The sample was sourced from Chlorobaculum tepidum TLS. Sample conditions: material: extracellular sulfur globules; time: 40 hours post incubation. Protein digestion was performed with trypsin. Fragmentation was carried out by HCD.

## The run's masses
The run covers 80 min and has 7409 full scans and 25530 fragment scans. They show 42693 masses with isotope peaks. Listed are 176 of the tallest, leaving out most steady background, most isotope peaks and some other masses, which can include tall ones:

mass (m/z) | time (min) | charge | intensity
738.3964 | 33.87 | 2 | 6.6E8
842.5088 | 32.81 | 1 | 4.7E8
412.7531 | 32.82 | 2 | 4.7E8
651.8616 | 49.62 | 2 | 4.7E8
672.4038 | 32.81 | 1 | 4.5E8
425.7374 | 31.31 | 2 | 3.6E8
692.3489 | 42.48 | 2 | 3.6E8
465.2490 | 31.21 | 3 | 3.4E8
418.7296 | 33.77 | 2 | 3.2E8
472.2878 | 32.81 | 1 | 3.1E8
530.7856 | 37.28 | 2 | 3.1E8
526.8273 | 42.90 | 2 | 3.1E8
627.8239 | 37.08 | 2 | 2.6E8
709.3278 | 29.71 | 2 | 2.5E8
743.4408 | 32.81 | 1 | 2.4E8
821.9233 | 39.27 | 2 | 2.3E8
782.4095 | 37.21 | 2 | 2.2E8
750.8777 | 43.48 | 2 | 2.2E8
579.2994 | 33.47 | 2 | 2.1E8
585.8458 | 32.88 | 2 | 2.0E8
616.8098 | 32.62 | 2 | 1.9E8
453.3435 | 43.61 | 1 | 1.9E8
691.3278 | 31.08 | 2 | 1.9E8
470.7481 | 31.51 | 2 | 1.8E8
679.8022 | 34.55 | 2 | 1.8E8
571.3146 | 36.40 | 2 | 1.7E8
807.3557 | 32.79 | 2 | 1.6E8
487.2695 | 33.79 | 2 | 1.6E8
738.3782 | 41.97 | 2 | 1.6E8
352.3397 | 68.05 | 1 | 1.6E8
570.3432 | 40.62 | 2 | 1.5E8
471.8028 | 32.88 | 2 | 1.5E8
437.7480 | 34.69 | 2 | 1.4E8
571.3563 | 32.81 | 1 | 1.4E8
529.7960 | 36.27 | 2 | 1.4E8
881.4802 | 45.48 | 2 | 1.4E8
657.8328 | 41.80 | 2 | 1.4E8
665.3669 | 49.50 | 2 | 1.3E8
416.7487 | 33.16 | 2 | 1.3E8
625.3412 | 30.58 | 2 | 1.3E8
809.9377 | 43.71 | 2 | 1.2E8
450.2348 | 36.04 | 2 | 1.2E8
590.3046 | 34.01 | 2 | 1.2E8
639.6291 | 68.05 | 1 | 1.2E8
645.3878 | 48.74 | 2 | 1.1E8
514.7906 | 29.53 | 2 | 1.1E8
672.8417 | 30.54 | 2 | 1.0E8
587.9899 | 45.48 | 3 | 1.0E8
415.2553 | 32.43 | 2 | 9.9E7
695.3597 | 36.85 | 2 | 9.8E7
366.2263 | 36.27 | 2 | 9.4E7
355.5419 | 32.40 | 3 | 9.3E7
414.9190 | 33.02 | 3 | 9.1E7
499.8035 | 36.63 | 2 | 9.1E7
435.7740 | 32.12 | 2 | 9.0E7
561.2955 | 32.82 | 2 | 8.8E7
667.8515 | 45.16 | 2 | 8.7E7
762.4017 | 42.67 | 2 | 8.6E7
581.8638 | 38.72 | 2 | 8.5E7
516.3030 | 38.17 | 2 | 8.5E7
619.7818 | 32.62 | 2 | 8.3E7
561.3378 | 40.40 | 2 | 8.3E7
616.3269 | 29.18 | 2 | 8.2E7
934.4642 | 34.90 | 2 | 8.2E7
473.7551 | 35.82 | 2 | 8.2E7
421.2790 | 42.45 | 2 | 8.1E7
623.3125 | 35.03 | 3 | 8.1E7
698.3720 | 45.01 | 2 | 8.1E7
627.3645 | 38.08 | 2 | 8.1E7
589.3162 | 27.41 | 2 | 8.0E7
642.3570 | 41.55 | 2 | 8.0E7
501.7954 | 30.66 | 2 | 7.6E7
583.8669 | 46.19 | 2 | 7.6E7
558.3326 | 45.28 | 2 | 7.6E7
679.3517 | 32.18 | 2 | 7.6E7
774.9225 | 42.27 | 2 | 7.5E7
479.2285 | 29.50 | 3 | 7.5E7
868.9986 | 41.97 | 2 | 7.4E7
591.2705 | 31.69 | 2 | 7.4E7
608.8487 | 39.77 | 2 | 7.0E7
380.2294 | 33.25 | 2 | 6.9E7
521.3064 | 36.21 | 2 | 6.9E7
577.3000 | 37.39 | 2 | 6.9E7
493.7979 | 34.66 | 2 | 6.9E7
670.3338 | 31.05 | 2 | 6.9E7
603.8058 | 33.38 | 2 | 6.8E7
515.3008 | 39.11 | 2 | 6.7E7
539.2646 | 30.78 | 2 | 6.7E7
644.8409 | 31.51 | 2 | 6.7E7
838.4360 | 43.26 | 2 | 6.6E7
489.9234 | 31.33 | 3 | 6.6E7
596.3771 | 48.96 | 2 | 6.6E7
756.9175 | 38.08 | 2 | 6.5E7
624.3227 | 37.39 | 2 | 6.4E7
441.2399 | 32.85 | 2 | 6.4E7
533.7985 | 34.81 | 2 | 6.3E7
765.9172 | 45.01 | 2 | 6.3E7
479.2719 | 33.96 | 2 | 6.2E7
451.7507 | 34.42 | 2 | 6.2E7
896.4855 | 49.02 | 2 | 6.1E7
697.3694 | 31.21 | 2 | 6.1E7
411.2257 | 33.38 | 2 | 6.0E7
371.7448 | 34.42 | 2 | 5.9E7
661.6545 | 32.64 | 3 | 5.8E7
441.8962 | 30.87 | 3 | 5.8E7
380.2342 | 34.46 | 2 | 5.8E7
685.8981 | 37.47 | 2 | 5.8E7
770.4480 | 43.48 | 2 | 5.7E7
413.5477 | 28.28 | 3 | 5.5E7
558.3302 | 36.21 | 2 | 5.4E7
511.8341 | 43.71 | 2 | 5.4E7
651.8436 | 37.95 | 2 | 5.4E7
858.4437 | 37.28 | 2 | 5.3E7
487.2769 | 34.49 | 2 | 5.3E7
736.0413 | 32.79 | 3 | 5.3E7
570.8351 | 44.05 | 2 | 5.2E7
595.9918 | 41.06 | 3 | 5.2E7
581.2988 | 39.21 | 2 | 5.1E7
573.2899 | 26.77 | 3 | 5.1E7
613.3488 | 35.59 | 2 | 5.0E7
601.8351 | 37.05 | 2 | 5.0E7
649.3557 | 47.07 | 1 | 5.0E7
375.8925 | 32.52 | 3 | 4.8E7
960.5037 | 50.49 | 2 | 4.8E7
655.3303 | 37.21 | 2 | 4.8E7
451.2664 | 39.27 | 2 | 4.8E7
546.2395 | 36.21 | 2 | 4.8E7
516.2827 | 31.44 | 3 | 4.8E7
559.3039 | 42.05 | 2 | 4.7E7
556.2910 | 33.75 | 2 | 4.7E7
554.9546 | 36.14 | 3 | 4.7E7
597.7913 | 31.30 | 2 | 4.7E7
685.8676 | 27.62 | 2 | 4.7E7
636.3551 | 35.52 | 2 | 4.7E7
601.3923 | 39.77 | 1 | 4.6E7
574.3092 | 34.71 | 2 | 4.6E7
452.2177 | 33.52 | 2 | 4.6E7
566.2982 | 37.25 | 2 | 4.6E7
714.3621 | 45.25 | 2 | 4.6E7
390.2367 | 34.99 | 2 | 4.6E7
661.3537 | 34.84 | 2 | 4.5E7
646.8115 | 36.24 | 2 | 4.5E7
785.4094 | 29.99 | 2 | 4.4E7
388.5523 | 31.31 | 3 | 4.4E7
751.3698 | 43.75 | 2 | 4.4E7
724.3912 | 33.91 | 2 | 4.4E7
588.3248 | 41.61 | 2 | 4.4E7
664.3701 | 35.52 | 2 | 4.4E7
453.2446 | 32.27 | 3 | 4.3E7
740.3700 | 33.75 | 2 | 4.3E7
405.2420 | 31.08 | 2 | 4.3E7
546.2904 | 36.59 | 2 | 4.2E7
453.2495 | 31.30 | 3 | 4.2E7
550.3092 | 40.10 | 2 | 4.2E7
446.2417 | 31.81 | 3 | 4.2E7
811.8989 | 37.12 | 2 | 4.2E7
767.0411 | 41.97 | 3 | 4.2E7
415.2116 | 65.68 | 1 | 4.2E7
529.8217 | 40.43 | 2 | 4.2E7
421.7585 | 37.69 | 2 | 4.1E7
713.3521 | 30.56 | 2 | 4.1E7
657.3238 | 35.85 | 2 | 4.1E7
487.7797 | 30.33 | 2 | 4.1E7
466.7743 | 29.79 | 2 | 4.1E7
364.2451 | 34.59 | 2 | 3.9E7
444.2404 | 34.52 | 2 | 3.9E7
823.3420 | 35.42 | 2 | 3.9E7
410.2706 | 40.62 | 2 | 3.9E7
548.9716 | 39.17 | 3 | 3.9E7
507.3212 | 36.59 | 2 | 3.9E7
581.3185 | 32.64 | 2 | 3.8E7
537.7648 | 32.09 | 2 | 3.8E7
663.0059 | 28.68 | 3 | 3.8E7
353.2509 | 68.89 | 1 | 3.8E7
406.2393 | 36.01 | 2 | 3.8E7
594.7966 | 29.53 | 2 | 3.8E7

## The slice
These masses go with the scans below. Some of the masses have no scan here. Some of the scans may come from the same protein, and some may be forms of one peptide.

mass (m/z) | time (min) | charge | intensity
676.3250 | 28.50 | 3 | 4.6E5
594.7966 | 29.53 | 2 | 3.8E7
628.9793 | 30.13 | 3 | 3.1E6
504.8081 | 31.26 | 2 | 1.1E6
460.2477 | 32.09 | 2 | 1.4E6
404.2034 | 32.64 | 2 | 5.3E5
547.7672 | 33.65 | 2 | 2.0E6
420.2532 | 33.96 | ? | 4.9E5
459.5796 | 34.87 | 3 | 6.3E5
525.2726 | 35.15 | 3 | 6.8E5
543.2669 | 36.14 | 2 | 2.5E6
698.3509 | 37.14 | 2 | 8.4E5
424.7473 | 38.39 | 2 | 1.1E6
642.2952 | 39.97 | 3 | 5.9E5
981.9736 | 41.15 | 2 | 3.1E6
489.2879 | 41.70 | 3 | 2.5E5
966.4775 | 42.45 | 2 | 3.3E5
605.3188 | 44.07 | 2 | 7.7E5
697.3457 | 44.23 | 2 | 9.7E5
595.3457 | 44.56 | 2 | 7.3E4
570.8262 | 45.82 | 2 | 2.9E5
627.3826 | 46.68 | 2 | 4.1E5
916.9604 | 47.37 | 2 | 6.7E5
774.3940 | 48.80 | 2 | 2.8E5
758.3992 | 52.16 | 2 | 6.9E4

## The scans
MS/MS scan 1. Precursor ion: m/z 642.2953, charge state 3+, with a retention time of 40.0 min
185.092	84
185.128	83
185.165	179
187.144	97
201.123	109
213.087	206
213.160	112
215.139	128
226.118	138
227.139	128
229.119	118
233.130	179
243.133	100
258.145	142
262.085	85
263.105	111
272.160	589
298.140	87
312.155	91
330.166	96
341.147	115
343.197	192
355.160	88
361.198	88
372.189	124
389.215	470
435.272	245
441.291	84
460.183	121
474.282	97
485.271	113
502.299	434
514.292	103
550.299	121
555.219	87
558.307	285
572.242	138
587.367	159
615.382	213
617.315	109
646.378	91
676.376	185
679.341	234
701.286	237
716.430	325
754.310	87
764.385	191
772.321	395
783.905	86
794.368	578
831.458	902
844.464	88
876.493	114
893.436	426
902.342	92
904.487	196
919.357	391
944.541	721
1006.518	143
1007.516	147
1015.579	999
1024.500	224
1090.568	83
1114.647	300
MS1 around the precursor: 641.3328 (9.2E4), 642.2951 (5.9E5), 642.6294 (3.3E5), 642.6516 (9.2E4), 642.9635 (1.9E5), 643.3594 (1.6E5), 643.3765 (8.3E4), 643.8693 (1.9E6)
ID: QRGDDEAM(+15.99)IVDEDFLR
Confidence in the match: confident, 99%
Not ruled out: none found
Assignments:
435.272,y3
460.183,b8++
550.299,y4
555.219,b5-NH3
572.242,b5
679.341,y5
701.286,b6
754.310,b7-H2O
772.321,b7
794.368,y6
893.436,y7
919.357,b8
1006.518,y8
1007.516,y8 isotope

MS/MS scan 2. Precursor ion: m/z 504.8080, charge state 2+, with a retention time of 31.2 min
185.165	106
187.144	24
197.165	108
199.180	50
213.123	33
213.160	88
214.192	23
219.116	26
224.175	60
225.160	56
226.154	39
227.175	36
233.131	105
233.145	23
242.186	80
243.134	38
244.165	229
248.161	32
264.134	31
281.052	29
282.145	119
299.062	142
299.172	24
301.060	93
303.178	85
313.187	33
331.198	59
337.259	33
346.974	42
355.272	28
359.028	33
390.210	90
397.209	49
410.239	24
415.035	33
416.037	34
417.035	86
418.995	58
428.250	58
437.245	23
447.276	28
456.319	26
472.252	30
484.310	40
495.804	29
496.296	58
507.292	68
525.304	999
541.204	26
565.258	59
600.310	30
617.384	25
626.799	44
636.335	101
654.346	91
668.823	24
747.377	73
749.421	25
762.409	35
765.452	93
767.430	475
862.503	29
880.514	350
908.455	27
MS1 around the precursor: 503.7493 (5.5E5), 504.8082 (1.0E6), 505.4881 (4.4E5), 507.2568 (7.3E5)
ID: KLLEPPSPK
Confidence in the match: confident, 99%
Not ruled out: none found
Assignments:
199.180,int LL-CO
214.192,a2
224.175,b2-H2O
225.160,b2-NH3
226.154,y2-H2O
227.175,int LL
242.186,b2
243.134,int LE
244.165,y2
264.134,int PPS-H2O
282.145,int PPS
313.187,y3-H2O
331.198,y3
337.259,b3-H2O
355.272,b3
410.239,y4-H2O
428.250,y4
456.319,a4
484.310,b4
495.804,precursor-H2O++
496.296,precursor-NH3++
507.292,y5-H2O
525.304,y5
636.335,y6-H2O
654.346,y6
749.421,y7-H2O
765.452,b7
767.430,y7
862.503,b8
880.514,y8

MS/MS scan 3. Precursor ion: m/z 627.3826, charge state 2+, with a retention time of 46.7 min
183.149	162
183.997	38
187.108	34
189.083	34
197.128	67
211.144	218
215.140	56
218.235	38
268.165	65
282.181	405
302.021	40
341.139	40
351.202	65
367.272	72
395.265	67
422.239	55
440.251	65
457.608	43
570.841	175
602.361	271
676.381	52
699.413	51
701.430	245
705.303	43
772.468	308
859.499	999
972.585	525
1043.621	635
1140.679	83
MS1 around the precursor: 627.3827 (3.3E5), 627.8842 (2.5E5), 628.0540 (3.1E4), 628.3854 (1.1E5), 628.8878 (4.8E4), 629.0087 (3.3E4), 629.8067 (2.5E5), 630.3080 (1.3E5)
ID: LPALSAVSQVLR
Confidence in the match: confident, 99%
Not ruled out: none found
Assignments:
183.149,a2
187.108,int VS
211.144,b2
282.181,b3
367.272,a4
395.265,b4
440.251,int PALSA
570.841,y11++
602.361,y5
701.430,y6
772.468,y7
859.499,y8
972.585,y9
1043.621,y10
1140.679,y11

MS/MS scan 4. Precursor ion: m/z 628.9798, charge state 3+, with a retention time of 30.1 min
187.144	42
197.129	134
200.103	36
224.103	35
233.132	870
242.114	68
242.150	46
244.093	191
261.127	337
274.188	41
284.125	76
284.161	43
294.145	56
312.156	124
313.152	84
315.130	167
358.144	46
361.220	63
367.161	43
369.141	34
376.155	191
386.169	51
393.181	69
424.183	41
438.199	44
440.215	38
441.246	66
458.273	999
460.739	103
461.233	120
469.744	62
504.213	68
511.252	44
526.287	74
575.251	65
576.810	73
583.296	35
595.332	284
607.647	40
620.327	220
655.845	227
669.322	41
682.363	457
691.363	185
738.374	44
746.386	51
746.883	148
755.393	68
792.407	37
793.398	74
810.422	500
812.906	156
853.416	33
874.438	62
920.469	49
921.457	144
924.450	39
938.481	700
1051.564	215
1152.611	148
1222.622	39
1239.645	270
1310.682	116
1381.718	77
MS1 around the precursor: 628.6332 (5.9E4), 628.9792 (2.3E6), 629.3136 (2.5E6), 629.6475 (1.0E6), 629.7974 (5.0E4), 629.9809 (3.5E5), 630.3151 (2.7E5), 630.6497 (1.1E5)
ID: M(+15.99)LDQAASTIQQSHPSVR
Confidence in the match: confident, 99%
Not ruled out: none found
Assignments:
197.129,b2-CH4SO
200.103,int QA
233.132,a2
242.150,int IQ
244.093,int DQ
261.127,b2
274.188,y2
284.161,int PSV
312.156,b3-CH4SO
315.130,int DQA
358.144,b3-H2O
361.220,y3
376.155,b3
386.169,int DQAA
440.215,b4-CH4SO
441.246,y4-NH3
458.273,y4
460.739,y8-H2O++
461.233,y8-NH3++
469.744,y8++
504.213,b4
511.252,b5-CH4SO
526.287,y9++
575.251,b5
576.810,y10++
595.332,y5
607.647,precursor-CH4SO+++
620.327,y11++
655.845,y12++
669.322,b7-CH4SO
682.363,y6
691.363,y13++
746.386,y14-H2O++
746.883,y14-NH3++
755.393,y14++
792.407,y7-H2O
793.398,y7-NH3
810.422,y7
812.906,y15++
920.469,y8-H2O
921.457,y8-NH3
938.481,y8
1051.564,y9
1152.611,y10
1222.622,y11-NH3
1239.645,y11
1310.682,y12
1381.718,y13

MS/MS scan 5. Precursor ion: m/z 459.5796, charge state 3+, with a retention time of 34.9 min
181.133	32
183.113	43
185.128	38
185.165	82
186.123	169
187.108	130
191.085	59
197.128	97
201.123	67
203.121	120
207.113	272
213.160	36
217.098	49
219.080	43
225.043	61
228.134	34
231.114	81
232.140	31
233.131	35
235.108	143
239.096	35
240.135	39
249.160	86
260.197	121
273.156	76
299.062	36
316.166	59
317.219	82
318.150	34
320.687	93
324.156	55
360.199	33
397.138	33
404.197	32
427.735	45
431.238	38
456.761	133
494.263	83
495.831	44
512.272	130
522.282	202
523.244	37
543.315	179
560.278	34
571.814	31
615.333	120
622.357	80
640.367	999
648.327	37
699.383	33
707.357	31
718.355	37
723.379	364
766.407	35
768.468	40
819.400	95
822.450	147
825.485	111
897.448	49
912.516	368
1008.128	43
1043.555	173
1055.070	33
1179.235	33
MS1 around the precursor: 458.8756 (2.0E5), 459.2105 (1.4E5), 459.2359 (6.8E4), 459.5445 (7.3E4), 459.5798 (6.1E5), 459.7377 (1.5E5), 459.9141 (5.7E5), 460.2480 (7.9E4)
ID: FSVMSGKPPEGLK
Confidence in the match: confident, 99%
Not ruled out: none found
Assignments:
186.123,int GK
187.108,int SV
191.085,int MS-CO
203.121,int VM-CO
207.113,a2
217.098,b2-H2O
219.080,int MS
231.114,int VM
235.108,b2
260.197,y2
273.156,int SGK
316.166,b3-H2O
317.219,y3
318.150,int SVM
320.687,y6++
324.156,int PPE
404.197,int MSGK
456.761,y9++
494.263,int PPEGL
522.282,y10++
543.315,y5
571.814,y11++
615.333,y12++
622.357,y6-H2O
640.367,y6
768.468,y7
825.485,y8
912.516,y9
1043.555,y10

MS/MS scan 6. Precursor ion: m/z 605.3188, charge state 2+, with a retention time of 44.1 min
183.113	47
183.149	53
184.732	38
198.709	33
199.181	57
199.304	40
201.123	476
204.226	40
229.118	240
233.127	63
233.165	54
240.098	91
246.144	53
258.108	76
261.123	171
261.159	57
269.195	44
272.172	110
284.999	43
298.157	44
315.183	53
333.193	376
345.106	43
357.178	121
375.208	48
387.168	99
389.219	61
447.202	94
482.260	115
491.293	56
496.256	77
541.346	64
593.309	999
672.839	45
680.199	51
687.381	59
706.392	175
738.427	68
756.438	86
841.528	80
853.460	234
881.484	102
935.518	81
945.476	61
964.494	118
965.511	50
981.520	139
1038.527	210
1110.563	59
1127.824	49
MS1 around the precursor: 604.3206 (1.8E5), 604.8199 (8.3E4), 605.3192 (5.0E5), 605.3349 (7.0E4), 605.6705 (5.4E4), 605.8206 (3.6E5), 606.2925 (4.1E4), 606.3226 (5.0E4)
ID: VEQFLPYWK
Confidence in the match: confident, 99%
Not ruled out: none found
Assignments:
201.123,a2
229.118,b2
233.127,int PY-CO
233.165,int FL-CO
240.098,int EQ-H2O
258.108,int EQ
261.123,int PY
261.159,int FL
315.183,y2-H2O
333.193,y2
357.178,b3
389.219,int QFL
447.202,int PYW
496.256,y3
593.309,y4
706.392,y5
853.460,y6
964.494,y7-NH3
981.520,y7
1110.563,y8

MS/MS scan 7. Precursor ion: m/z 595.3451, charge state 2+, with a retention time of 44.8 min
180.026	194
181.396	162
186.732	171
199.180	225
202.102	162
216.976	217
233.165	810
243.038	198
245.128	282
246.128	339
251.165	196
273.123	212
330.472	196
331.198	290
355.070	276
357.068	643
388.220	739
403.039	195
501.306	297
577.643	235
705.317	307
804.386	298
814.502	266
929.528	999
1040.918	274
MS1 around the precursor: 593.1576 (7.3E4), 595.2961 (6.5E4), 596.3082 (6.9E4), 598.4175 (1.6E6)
ID: IFDSLIIGPSK
Confidence in the match: confident, 99%
Not ruled out: none found
Assignments:
233.165,a2
331.198,y3
388.220,y4
501.306,y5
814.502,y8
929.528,y9

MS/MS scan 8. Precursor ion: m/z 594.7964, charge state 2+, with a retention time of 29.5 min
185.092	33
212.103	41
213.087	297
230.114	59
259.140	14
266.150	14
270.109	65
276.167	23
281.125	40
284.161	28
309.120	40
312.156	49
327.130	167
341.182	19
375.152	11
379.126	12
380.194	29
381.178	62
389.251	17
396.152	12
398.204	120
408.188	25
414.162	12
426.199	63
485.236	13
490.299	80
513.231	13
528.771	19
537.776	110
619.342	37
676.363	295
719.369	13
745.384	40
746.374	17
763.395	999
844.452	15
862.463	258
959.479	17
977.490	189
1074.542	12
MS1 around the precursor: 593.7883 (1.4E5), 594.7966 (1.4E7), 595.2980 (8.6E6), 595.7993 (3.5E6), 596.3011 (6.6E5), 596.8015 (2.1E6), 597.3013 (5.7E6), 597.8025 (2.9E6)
ID: GGPDVSGETLTR
Confidence in the match: confident, 99%
Not ruled out: none found
Assignments:
185.092,int PD-CO
212.103,b3
213.087,int PD
259.140,y2-NH3
270.109,int GPD
276.167,y2
309.120,b4-H2O
312.156,int PDV
327.130,b4
375.152,int SGET
389.251,y3
398.204,a5
408.188,b5-H2O
426.199,b5
485.236,a6
490.299,y4
513.231,b6
528.771,y10-H2O++
537.776,y10++
619.342,y5
676.363,y6
745.384,y7-H2O
746.374,y7-NH3
763.395,y7
844.452,y8-H2O
862.463,y8
959.479,y9-H2O
977.490,y9
1074.542,y10

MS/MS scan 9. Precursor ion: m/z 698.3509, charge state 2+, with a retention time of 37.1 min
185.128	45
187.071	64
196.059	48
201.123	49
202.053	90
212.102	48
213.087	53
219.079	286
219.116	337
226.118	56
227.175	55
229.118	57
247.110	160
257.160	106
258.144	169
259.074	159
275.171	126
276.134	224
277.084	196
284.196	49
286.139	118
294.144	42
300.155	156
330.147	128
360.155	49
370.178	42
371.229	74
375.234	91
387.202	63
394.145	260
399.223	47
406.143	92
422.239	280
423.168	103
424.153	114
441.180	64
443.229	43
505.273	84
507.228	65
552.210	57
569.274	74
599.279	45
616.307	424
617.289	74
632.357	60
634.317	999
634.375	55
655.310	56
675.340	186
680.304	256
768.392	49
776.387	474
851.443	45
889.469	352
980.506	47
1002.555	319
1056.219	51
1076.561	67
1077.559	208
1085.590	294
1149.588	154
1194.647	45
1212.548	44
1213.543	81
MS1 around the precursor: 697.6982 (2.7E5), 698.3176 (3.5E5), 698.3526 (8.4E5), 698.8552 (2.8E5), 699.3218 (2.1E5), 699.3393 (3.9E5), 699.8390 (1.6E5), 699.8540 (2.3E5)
ID: M(+15.99)VM(+15.99)LLTGQDSIR
Confidence in the match: confident, 99%
Not ruled out: none found
Assignments:
219.116,a2
247.110,b2
330.147,b3-CH4SO
375.234,y3
394.145,b3
443.229,b4-CH4SO
507.228,b4
675.340,y6
776.387,y7
889.469,y8
1002.555,y9
1085.590,y10-CH4SO
1149.588,y10

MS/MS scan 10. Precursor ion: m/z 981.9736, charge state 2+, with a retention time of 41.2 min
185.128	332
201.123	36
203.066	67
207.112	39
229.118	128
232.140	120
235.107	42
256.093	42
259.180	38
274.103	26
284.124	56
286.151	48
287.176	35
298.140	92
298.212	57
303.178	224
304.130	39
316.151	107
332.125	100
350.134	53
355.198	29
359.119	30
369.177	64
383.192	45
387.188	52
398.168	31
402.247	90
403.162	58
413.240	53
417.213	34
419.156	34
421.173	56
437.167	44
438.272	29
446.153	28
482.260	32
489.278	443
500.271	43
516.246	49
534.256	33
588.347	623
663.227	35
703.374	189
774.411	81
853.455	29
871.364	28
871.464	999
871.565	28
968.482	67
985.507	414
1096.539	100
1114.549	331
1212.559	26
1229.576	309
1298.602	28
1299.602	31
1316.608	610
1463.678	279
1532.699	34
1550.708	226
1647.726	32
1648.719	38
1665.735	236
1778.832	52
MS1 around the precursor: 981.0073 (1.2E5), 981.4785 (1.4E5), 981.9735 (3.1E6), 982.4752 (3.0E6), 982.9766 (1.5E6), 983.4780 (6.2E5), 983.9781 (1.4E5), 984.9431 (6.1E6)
ID: AIIDSFSDENPADVSVAGR
Confidence in the match: confident, 99%
Not ruled out: none found
Assignments:
185.128,b2
201.123,int ID-CO
203.066,int DS
207.112,int SF-CO
229.118,int ID
232.140,y2
235.107,int SF
284.124,int PAD
286.151,y3-NH3
298.140,int IDS-H2O
298.212,b3
303.178,y3
316.151,int IDS
332.125,int DSF-H2O
350.134,int DSF
359.119,int DEN
383.192,int PADV
398.168,int NPAD
402.247,y4
413.240,b4
437.167,int DSFS
446.153,int SDEN
482.260,b5-H2O
489.278,y5
500.271,b5
588.347,y6
703.374,y7
774.411,y8
853.455,y9-H2O
871.464,y9
968.482,y10-NH3
985.507,y10
1096.539,y11-H2O
1114.549,y11
1212.559,y12-NH3
1229.576,y12
1298.602,y13-H2O
1299.602,y13-H2O isotope
1316.608,y13
1463.678,y14
1532.699,y15-H2O
1550.708,y15
1647.726,y16-H2O
1648.719,y16-NH3
1665.735,y16
1778.832,y17

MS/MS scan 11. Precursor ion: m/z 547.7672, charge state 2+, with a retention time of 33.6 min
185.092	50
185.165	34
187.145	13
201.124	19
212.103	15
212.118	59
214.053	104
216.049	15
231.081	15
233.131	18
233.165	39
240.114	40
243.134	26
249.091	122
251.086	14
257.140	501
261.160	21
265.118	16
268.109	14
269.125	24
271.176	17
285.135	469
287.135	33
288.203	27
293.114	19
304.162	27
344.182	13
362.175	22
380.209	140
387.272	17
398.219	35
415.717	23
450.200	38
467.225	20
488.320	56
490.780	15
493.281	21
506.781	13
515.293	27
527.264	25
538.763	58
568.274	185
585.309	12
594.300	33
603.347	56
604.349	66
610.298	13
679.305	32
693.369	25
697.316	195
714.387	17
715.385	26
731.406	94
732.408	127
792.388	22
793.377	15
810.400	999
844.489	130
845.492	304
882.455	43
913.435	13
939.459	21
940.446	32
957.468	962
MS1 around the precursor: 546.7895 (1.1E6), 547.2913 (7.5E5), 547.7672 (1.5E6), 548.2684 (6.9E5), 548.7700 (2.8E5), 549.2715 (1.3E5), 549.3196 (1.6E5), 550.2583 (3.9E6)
ID: HFLETYER
Confidence in the match: confident, 99%
Not ruled out: none found
Assignments:
233.165,int FL-CO
243.134,int LE
257.140,a2
261.160,int FL
265.118,int TY
285.135,b2
287.135,y2-NH3
293.114,int YE
304.162,y2
344.182,int LET
380.209,b3-H2O
398.219,b3
450.200,y3-NH3
467.225,y3
527.264,b4
538.763,precursor-H2O++
568.274,y4
610.298,b5-H2O
679.305,y5-H2O
697.316,y5
792.388,y6-H2O
793.377,y6-NH3
810.400,y6
939.459,y7-H2O
940.446,y7-NH3
957.468,y7
Probable co-eluting peptide: TM(+15.99)LQDTVLR, charge 2, m/z 546.79; its peaks: b2 249.091, y2 288.203, b3 362.175, y3 387.272, y4 488.320, y5 603.347, y6 731.406, y7 844.489

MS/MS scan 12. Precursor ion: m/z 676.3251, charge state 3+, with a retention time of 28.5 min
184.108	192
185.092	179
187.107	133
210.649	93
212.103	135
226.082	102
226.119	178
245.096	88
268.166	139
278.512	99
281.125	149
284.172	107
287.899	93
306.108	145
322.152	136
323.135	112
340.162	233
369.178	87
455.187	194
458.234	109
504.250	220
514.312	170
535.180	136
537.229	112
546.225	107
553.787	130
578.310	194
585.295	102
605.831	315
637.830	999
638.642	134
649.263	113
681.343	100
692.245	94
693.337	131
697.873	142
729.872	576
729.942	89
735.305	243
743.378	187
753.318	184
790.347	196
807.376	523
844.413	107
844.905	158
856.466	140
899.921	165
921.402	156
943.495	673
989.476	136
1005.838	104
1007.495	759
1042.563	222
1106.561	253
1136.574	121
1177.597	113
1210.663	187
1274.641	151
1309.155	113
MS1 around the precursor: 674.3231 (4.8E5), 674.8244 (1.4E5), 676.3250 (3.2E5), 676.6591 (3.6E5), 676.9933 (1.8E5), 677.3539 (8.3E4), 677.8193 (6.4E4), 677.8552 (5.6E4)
ID: NPQNDPSPAVSLNDQM(+15.99)KR
Confidence in the match: confident, 99%
Not ruled out: none found
Assignments:
184.108,a2
185.092,int PS
187.107,int VS
212.103,b2
226.119,int PQ
268.166,int PAV
322.152,b3-H2O
323.135,b3-NH3
340.162,b3
455.187,int PQND
504.250,y8++
514.312,y4-CH4SO
553.787,y9++
578.310,y4
605.831,y11-CH4SO++
637.830,y11++
649.263,b6-NH3
681.343,y12++
693.337,y5
697.873,y13-CH4SO++
729.872,y13++
735.305,b7-H2O
743.378,y6-CH4SO
753.318,b7
790.347,y6-NH3
807.376,y6
844.413,y15++
856.466,y7-CH4SO
899.921,y16-NH3++
921.402,b9
943.495,y8-CH4SO
989.476,y8-H2O
1007.495,y8
1042.563,y9-CH4SO
1106.561,y9
1177.597,y10
1274.641,y11

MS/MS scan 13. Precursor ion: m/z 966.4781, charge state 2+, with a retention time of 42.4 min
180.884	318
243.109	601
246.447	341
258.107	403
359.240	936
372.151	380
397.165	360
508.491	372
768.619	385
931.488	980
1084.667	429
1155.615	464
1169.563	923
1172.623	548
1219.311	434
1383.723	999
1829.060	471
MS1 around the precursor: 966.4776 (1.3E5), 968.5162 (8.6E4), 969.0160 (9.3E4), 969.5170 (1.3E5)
ID: NGAELGAM(+15.99)QISEQIDALR
Confidence in the match: probable, 90%
Not ruled out: none found
Assignments:
243.109,b3
258.107,int EQ
359.240,y3
372.151,b4
931.488,y8
1155.615,y10-NH3
1172.623,y10
1383.723,y13-CH4SO

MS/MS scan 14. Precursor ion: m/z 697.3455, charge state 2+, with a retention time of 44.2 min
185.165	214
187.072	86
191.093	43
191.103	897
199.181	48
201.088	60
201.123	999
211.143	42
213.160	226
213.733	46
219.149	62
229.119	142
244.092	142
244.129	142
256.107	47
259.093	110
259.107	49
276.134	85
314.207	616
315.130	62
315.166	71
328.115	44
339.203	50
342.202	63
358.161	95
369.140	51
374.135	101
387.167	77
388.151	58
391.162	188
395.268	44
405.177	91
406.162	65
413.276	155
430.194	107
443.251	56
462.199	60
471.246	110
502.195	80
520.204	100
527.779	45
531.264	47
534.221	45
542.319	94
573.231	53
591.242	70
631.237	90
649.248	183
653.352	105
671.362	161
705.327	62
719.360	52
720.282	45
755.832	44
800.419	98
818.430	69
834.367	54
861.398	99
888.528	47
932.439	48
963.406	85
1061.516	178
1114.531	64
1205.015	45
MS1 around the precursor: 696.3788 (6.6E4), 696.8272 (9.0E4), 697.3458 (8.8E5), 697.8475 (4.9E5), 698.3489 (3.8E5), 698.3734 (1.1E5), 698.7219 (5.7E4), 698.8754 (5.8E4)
ID: TVLVEEFQDAATA
Confidence in the match: confident, 99%
Not ruled out: none found
Assignments:
185.165,int VL-CO
187.072,int DA
191.103,y2
201.123,b2
213.160,int VL
229.119,int VE
244.092,int QD
244.129,y3-H2O
259.093,int EE
276.134,int FQ
314.207,b3
315.130,int QDA
315.166,y4-H2O
342.202,int LVE
358.161,int VEE
387.167,int EFQ-H2O
388.151,int EEF-H2O
391.162,int FQD
395.268,b4-H2O
405.177,int EFQ
406.162,int EEF
413.276,b4
430.194,y5-H2O
462.199,int FQDA
471.246,int LVEE
520.204,int EFQD
534.221,int EEFQ
542.319,b5
653.352,b6-H2O
671.362,b6
705.327,y7-H2O
800.419,b7-H2O
818.430,b7
834.367,y8-H2O
963.406,y9-H2O
1061.516,b9
1114.531,b10-H2O

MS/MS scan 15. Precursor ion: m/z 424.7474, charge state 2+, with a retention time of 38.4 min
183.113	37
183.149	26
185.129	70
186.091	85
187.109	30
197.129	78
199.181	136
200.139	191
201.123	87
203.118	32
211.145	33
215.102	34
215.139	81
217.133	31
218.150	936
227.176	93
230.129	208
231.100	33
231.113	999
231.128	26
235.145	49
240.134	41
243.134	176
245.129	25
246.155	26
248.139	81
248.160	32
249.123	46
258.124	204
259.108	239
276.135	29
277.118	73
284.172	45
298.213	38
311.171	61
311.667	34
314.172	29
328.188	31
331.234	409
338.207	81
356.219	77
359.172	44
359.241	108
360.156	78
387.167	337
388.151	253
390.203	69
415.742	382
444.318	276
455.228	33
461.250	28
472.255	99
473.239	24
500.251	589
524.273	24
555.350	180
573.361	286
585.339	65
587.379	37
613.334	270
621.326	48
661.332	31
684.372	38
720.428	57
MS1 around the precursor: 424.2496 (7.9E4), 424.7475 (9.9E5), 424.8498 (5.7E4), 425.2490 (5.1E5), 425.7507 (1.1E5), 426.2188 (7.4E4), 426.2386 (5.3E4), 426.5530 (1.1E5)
ID: QFELLAK
Confidence in the match: confident, 99%
Not ruled out: none found
Assignments:
185.129,int LA
199.181,int LL-CO
200.139,y2-H2O
201.123,y2-NH3
215.139,int EL-CO
218.150,y2
227.176,int LL
243.134,int EL
248.139,a2
249.123,int FE-CO
258.124,b2-H2O
259.108,b2-NH3
276.135,b2
277.118,int FE
298.213,int LLA
331.234,y3
338.207,int ELL-H2O
356.219,int ELL
387.167,b3-H2O
388.151,b3-NH3
390.203,int FEL
415.742,precursor-H2O++
444.318,y4
500.251,b4-H2O
555.350,y5-H2O
573.361,y5
613.334,b5-H2O
684.372,b6-H2O
720.428,y6

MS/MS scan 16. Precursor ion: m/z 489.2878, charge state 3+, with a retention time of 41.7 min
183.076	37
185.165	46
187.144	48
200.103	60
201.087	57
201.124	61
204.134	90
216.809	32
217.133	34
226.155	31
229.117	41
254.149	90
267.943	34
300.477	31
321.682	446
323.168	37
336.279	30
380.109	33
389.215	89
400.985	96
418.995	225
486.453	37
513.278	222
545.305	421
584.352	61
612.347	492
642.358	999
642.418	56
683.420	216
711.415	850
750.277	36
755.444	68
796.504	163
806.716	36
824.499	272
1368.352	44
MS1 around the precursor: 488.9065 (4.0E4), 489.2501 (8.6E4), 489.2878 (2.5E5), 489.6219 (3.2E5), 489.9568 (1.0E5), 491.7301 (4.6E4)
ID: NRIEVVLPGVVDR
Confidence in the match: confident, 99%
Not ruled out: none found
Assignments:
201.124,int EV-CO
229.117,int EV
254.149,int PGV
321.682,y6++
389.215,y3
513.278,b4
545.305,y5
584.352,a5
612.347,b5
642.358,y6
683.420,a6
711.415,b6
755.444,y7
796.504,a7
824.499,b7

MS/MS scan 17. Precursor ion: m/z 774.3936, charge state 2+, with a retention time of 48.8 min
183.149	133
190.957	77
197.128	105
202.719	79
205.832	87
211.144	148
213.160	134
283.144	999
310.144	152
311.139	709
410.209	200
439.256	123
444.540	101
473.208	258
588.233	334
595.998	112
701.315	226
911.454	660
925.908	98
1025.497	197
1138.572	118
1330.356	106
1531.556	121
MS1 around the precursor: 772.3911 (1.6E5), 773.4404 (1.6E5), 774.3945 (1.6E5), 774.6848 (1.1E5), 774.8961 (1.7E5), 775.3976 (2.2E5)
ID: FYVLNPIIDYM(+31.99)K
Confidence in the match: probable, 90%
Not ruled out: none found
Assignments:
183.149,int PI-CO
211.144,int PI
213.160,int VL
283.144,a2
310.144,y2
311.139,b2
410.209,b3
439.256,int PIID
473.208,y3
588.233,y4
701.315,y5
911.454,y7
1025.497,y8
1138.572,y9

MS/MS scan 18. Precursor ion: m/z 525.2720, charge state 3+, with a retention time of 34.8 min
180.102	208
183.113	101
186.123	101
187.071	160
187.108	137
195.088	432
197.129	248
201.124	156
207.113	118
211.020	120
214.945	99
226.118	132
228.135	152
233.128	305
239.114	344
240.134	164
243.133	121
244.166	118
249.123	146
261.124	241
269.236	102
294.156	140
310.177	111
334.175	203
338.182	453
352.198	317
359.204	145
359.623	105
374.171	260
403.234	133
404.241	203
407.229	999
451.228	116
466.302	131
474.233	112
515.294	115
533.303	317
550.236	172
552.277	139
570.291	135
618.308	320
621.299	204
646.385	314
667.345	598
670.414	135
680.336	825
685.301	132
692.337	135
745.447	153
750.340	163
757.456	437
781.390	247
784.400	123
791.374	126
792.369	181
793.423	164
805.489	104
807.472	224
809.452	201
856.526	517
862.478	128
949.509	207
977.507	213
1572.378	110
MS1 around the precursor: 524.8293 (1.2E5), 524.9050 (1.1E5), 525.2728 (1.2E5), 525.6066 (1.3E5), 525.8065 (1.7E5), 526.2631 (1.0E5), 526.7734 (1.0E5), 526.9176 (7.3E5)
ID: THLAEAGINPYPYK
Confidence in the match: confident, 99%
Not ruled out: none found
Assignments:
239.114,b2
310.177,y2
334.175,y5++
352.198,b3
407.229,y3
451.228,int HLAE
552.277,b5
570.291,y4
667.345,y5
680.336,b7
781.390,y6
793.423,b8

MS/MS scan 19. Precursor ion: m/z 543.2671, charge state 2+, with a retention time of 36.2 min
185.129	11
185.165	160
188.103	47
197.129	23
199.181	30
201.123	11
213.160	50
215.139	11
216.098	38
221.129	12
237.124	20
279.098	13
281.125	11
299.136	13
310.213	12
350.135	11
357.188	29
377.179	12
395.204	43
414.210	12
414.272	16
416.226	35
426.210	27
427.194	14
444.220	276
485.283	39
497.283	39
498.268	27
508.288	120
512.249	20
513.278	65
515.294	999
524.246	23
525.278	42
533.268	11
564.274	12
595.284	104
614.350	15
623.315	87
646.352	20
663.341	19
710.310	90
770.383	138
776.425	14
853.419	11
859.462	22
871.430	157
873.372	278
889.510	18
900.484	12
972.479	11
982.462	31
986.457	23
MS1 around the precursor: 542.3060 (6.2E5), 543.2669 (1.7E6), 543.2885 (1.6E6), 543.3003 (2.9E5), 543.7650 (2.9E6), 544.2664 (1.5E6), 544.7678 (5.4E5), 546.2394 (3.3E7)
ID: VIYDAFSDR
Confidence in the match: confident, 99%
Not ruled out: none found
Assignments:
185.165,a2
213.160,b2
350.135,int YDA
377.179,y3
524.246,y4
595.284,y5
710.310,y6
873.372,y7
986.457,y8
Probable co-eluting peptide: NTTFDLGYR, charge 2, m/z 543.76; its peaks: b2 216.098, y3 395.204, y4 508.288, y5 623.315, y6 770.383, y7 871.430, y8 972.479

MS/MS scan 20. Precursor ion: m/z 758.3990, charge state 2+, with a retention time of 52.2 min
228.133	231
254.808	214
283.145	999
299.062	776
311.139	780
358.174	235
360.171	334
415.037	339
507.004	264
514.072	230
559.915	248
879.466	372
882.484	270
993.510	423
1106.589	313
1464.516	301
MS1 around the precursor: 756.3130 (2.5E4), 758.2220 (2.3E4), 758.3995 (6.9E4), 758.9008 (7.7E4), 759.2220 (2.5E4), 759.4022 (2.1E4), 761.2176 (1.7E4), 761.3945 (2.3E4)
Compared with scan 17, the neutral mass is about 31.99 Da lighter. Recurring here: scan 17's b2. Moved by the same mass: that scan's y7 to 879.466, y8 to 993.510, y9 to 1106.589.
ID: FYVLNPIIDYMK
Confidence in the match: probable, 90%
Not ruled out: none found
Assignments:
228.133,int LN
283.145,a2
311.139,b2
879.466,y7
993.510,y8
1106.589,y9

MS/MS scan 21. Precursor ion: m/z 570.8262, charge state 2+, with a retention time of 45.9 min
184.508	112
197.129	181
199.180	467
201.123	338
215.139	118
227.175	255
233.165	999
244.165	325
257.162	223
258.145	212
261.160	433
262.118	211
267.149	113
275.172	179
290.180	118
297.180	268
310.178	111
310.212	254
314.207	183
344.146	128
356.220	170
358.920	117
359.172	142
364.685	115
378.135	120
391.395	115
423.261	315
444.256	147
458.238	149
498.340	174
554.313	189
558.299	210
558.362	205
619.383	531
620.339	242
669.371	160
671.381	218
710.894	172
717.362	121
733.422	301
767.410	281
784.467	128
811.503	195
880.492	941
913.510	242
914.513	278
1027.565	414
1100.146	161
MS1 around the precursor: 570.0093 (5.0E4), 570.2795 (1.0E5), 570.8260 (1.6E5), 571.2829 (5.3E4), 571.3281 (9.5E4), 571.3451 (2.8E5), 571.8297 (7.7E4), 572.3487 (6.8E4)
ID: IFFNPVLYK
Confidence in the match: confident, 99%
Not ruled out: none found
Assignments:
233.165,a2
261.160,b2
310.178,y2
310.212,int PVL
359.172,int FNP
423.261,y3
458.238,int FNPV
619.383,y5
733.422,y6
880.492,y7
1027.565,y8

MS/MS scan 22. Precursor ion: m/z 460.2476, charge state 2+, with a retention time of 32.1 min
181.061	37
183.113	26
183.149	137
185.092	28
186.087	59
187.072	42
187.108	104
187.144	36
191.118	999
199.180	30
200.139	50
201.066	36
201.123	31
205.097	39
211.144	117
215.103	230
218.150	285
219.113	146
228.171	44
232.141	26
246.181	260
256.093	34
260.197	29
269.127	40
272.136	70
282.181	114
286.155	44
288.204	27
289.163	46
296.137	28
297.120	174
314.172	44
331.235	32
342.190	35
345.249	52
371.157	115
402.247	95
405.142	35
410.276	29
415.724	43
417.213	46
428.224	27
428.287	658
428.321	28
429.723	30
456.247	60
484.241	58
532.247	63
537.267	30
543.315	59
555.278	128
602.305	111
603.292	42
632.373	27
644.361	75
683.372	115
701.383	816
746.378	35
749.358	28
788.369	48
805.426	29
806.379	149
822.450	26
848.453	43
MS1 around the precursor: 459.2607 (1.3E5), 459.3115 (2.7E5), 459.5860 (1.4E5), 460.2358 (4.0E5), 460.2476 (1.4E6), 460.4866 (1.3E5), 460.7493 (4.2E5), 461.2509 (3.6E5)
ID: AFGTDPIAK
Confidence in the match: confident, 99%
Not ruled out: none found
Assignments:
183.149,int PI-CO
191.118,a2
200.139,y2-H2O
201.123,y2-NH3
205.097,int FG
211.144,int PI
218.150,y2
219.113,b2
282.181,int PIA
314.172,y6-NH3++
331.235,y3
342.190,y7-H2O++
371.157,int GTDP
410.276,y4-H2O
415.724,y8-H2O++
428.287,y4
543.315,y5
644.361,y6
683.372,y7-H2O
701.383,y7
848.453,y8

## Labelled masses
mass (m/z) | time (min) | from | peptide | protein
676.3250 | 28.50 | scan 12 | NPQNDPSPAVSLNDQM(+15.99)KR | lysS
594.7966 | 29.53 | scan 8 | GGPDVSGETLTR | petB
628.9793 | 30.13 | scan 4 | M(+15.99)LDQAASTIQQSHPSVR | Glycosyl transferase (Q8KFV2)
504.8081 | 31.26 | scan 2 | KLLEPPSPK | Glycosyl transferase (Q8KFV2)
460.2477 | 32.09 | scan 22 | AFGTDPIAK | ABC transporter, permease protein (Q8KFJ9)
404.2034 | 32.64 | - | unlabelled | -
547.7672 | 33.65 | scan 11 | HFLETYER | Glycosyl transferase (Q8KFV2)
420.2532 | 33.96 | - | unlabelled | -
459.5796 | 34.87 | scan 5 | FSVMSGKPPEGLK | Glycosyl transferase (Q8KFV2)
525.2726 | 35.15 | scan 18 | THLAEAGINPYPYK | lysS
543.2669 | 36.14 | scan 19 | VIYDAFSDR | lysS
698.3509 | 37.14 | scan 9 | M(+15.99)VM(+15.99)LLTGQDSIR | lysS
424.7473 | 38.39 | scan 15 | QFELLAK | lysS
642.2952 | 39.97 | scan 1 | QRGDDEAM(+15.99)IVDEDFLR | lysS
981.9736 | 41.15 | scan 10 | AIIDSFSDENPADVSVAGR | lysS
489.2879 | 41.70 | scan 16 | NRIEVVLPGVVDR | DUF2971 domain-containing protein (Q8KC37)
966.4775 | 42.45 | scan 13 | NGAELGAM(+15.99)QISEQIDALR | ABC transporter, permease protein (Q8KFJ9)
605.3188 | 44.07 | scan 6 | VEQFLPYWK | Glycosyl transferase (Q8KFV2)
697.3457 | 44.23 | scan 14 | TVLVEEFQDAATA | ppa
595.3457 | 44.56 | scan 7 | IFDSLIIGPSK | DUF2971 domain-containing protein (Q8KC37)
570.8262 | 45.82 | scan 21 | IFFNPVLYK | DUF2971 domain-containing protein (Q8KC37)
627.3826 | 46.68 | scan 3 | LPALSAVSQVLR | DUF2971 domain-containing protein (Q8KC37)
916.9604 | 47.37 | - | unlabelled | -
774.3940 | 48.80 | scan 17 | FYVLNPIIDYM(+31.99)K | petB
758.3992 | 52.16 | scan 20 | FYVLNPIIDYMK | petB

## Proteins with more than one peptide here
- Scans 1, 9, 10, 12, 15, 18 and 19: 7 peptides of Lysine--tRNA ligase (lysS, Q8KCM7). These scans cover residues 9-26, 32-45, 54-72, 140-146, 164-172, 455-470 and 489-500 of its 511 residues.
- Scans 2, 4, 5, 6 and 11: 5 peptides of Glycosyl transferase (CT0219, Q8KFV2). These scans cover residues 30-38, 162-170, 192-221 and 323-330 of its 354 residues.
- Scans 3, 7, 16 and 21: 4 peptides of DUF2971 domain-containing protein (CT1589, Q8KC37). These scans cover residues 104-116, 169-189 and 299-309 of its 342 residues.
- Scans 8, 17 and 20: 2 peptides of Cytochrome bc complex cytochrome b subunit (petB, Q9F721). These scans cover residues 83-94 and 243-254 of its 428 residues.
- Scans 13 and 22: 2 peptides of ABC transporter, permease protein (CT0327, Q8KFJ9). These scans cover residues 107-133 of its 252 residues.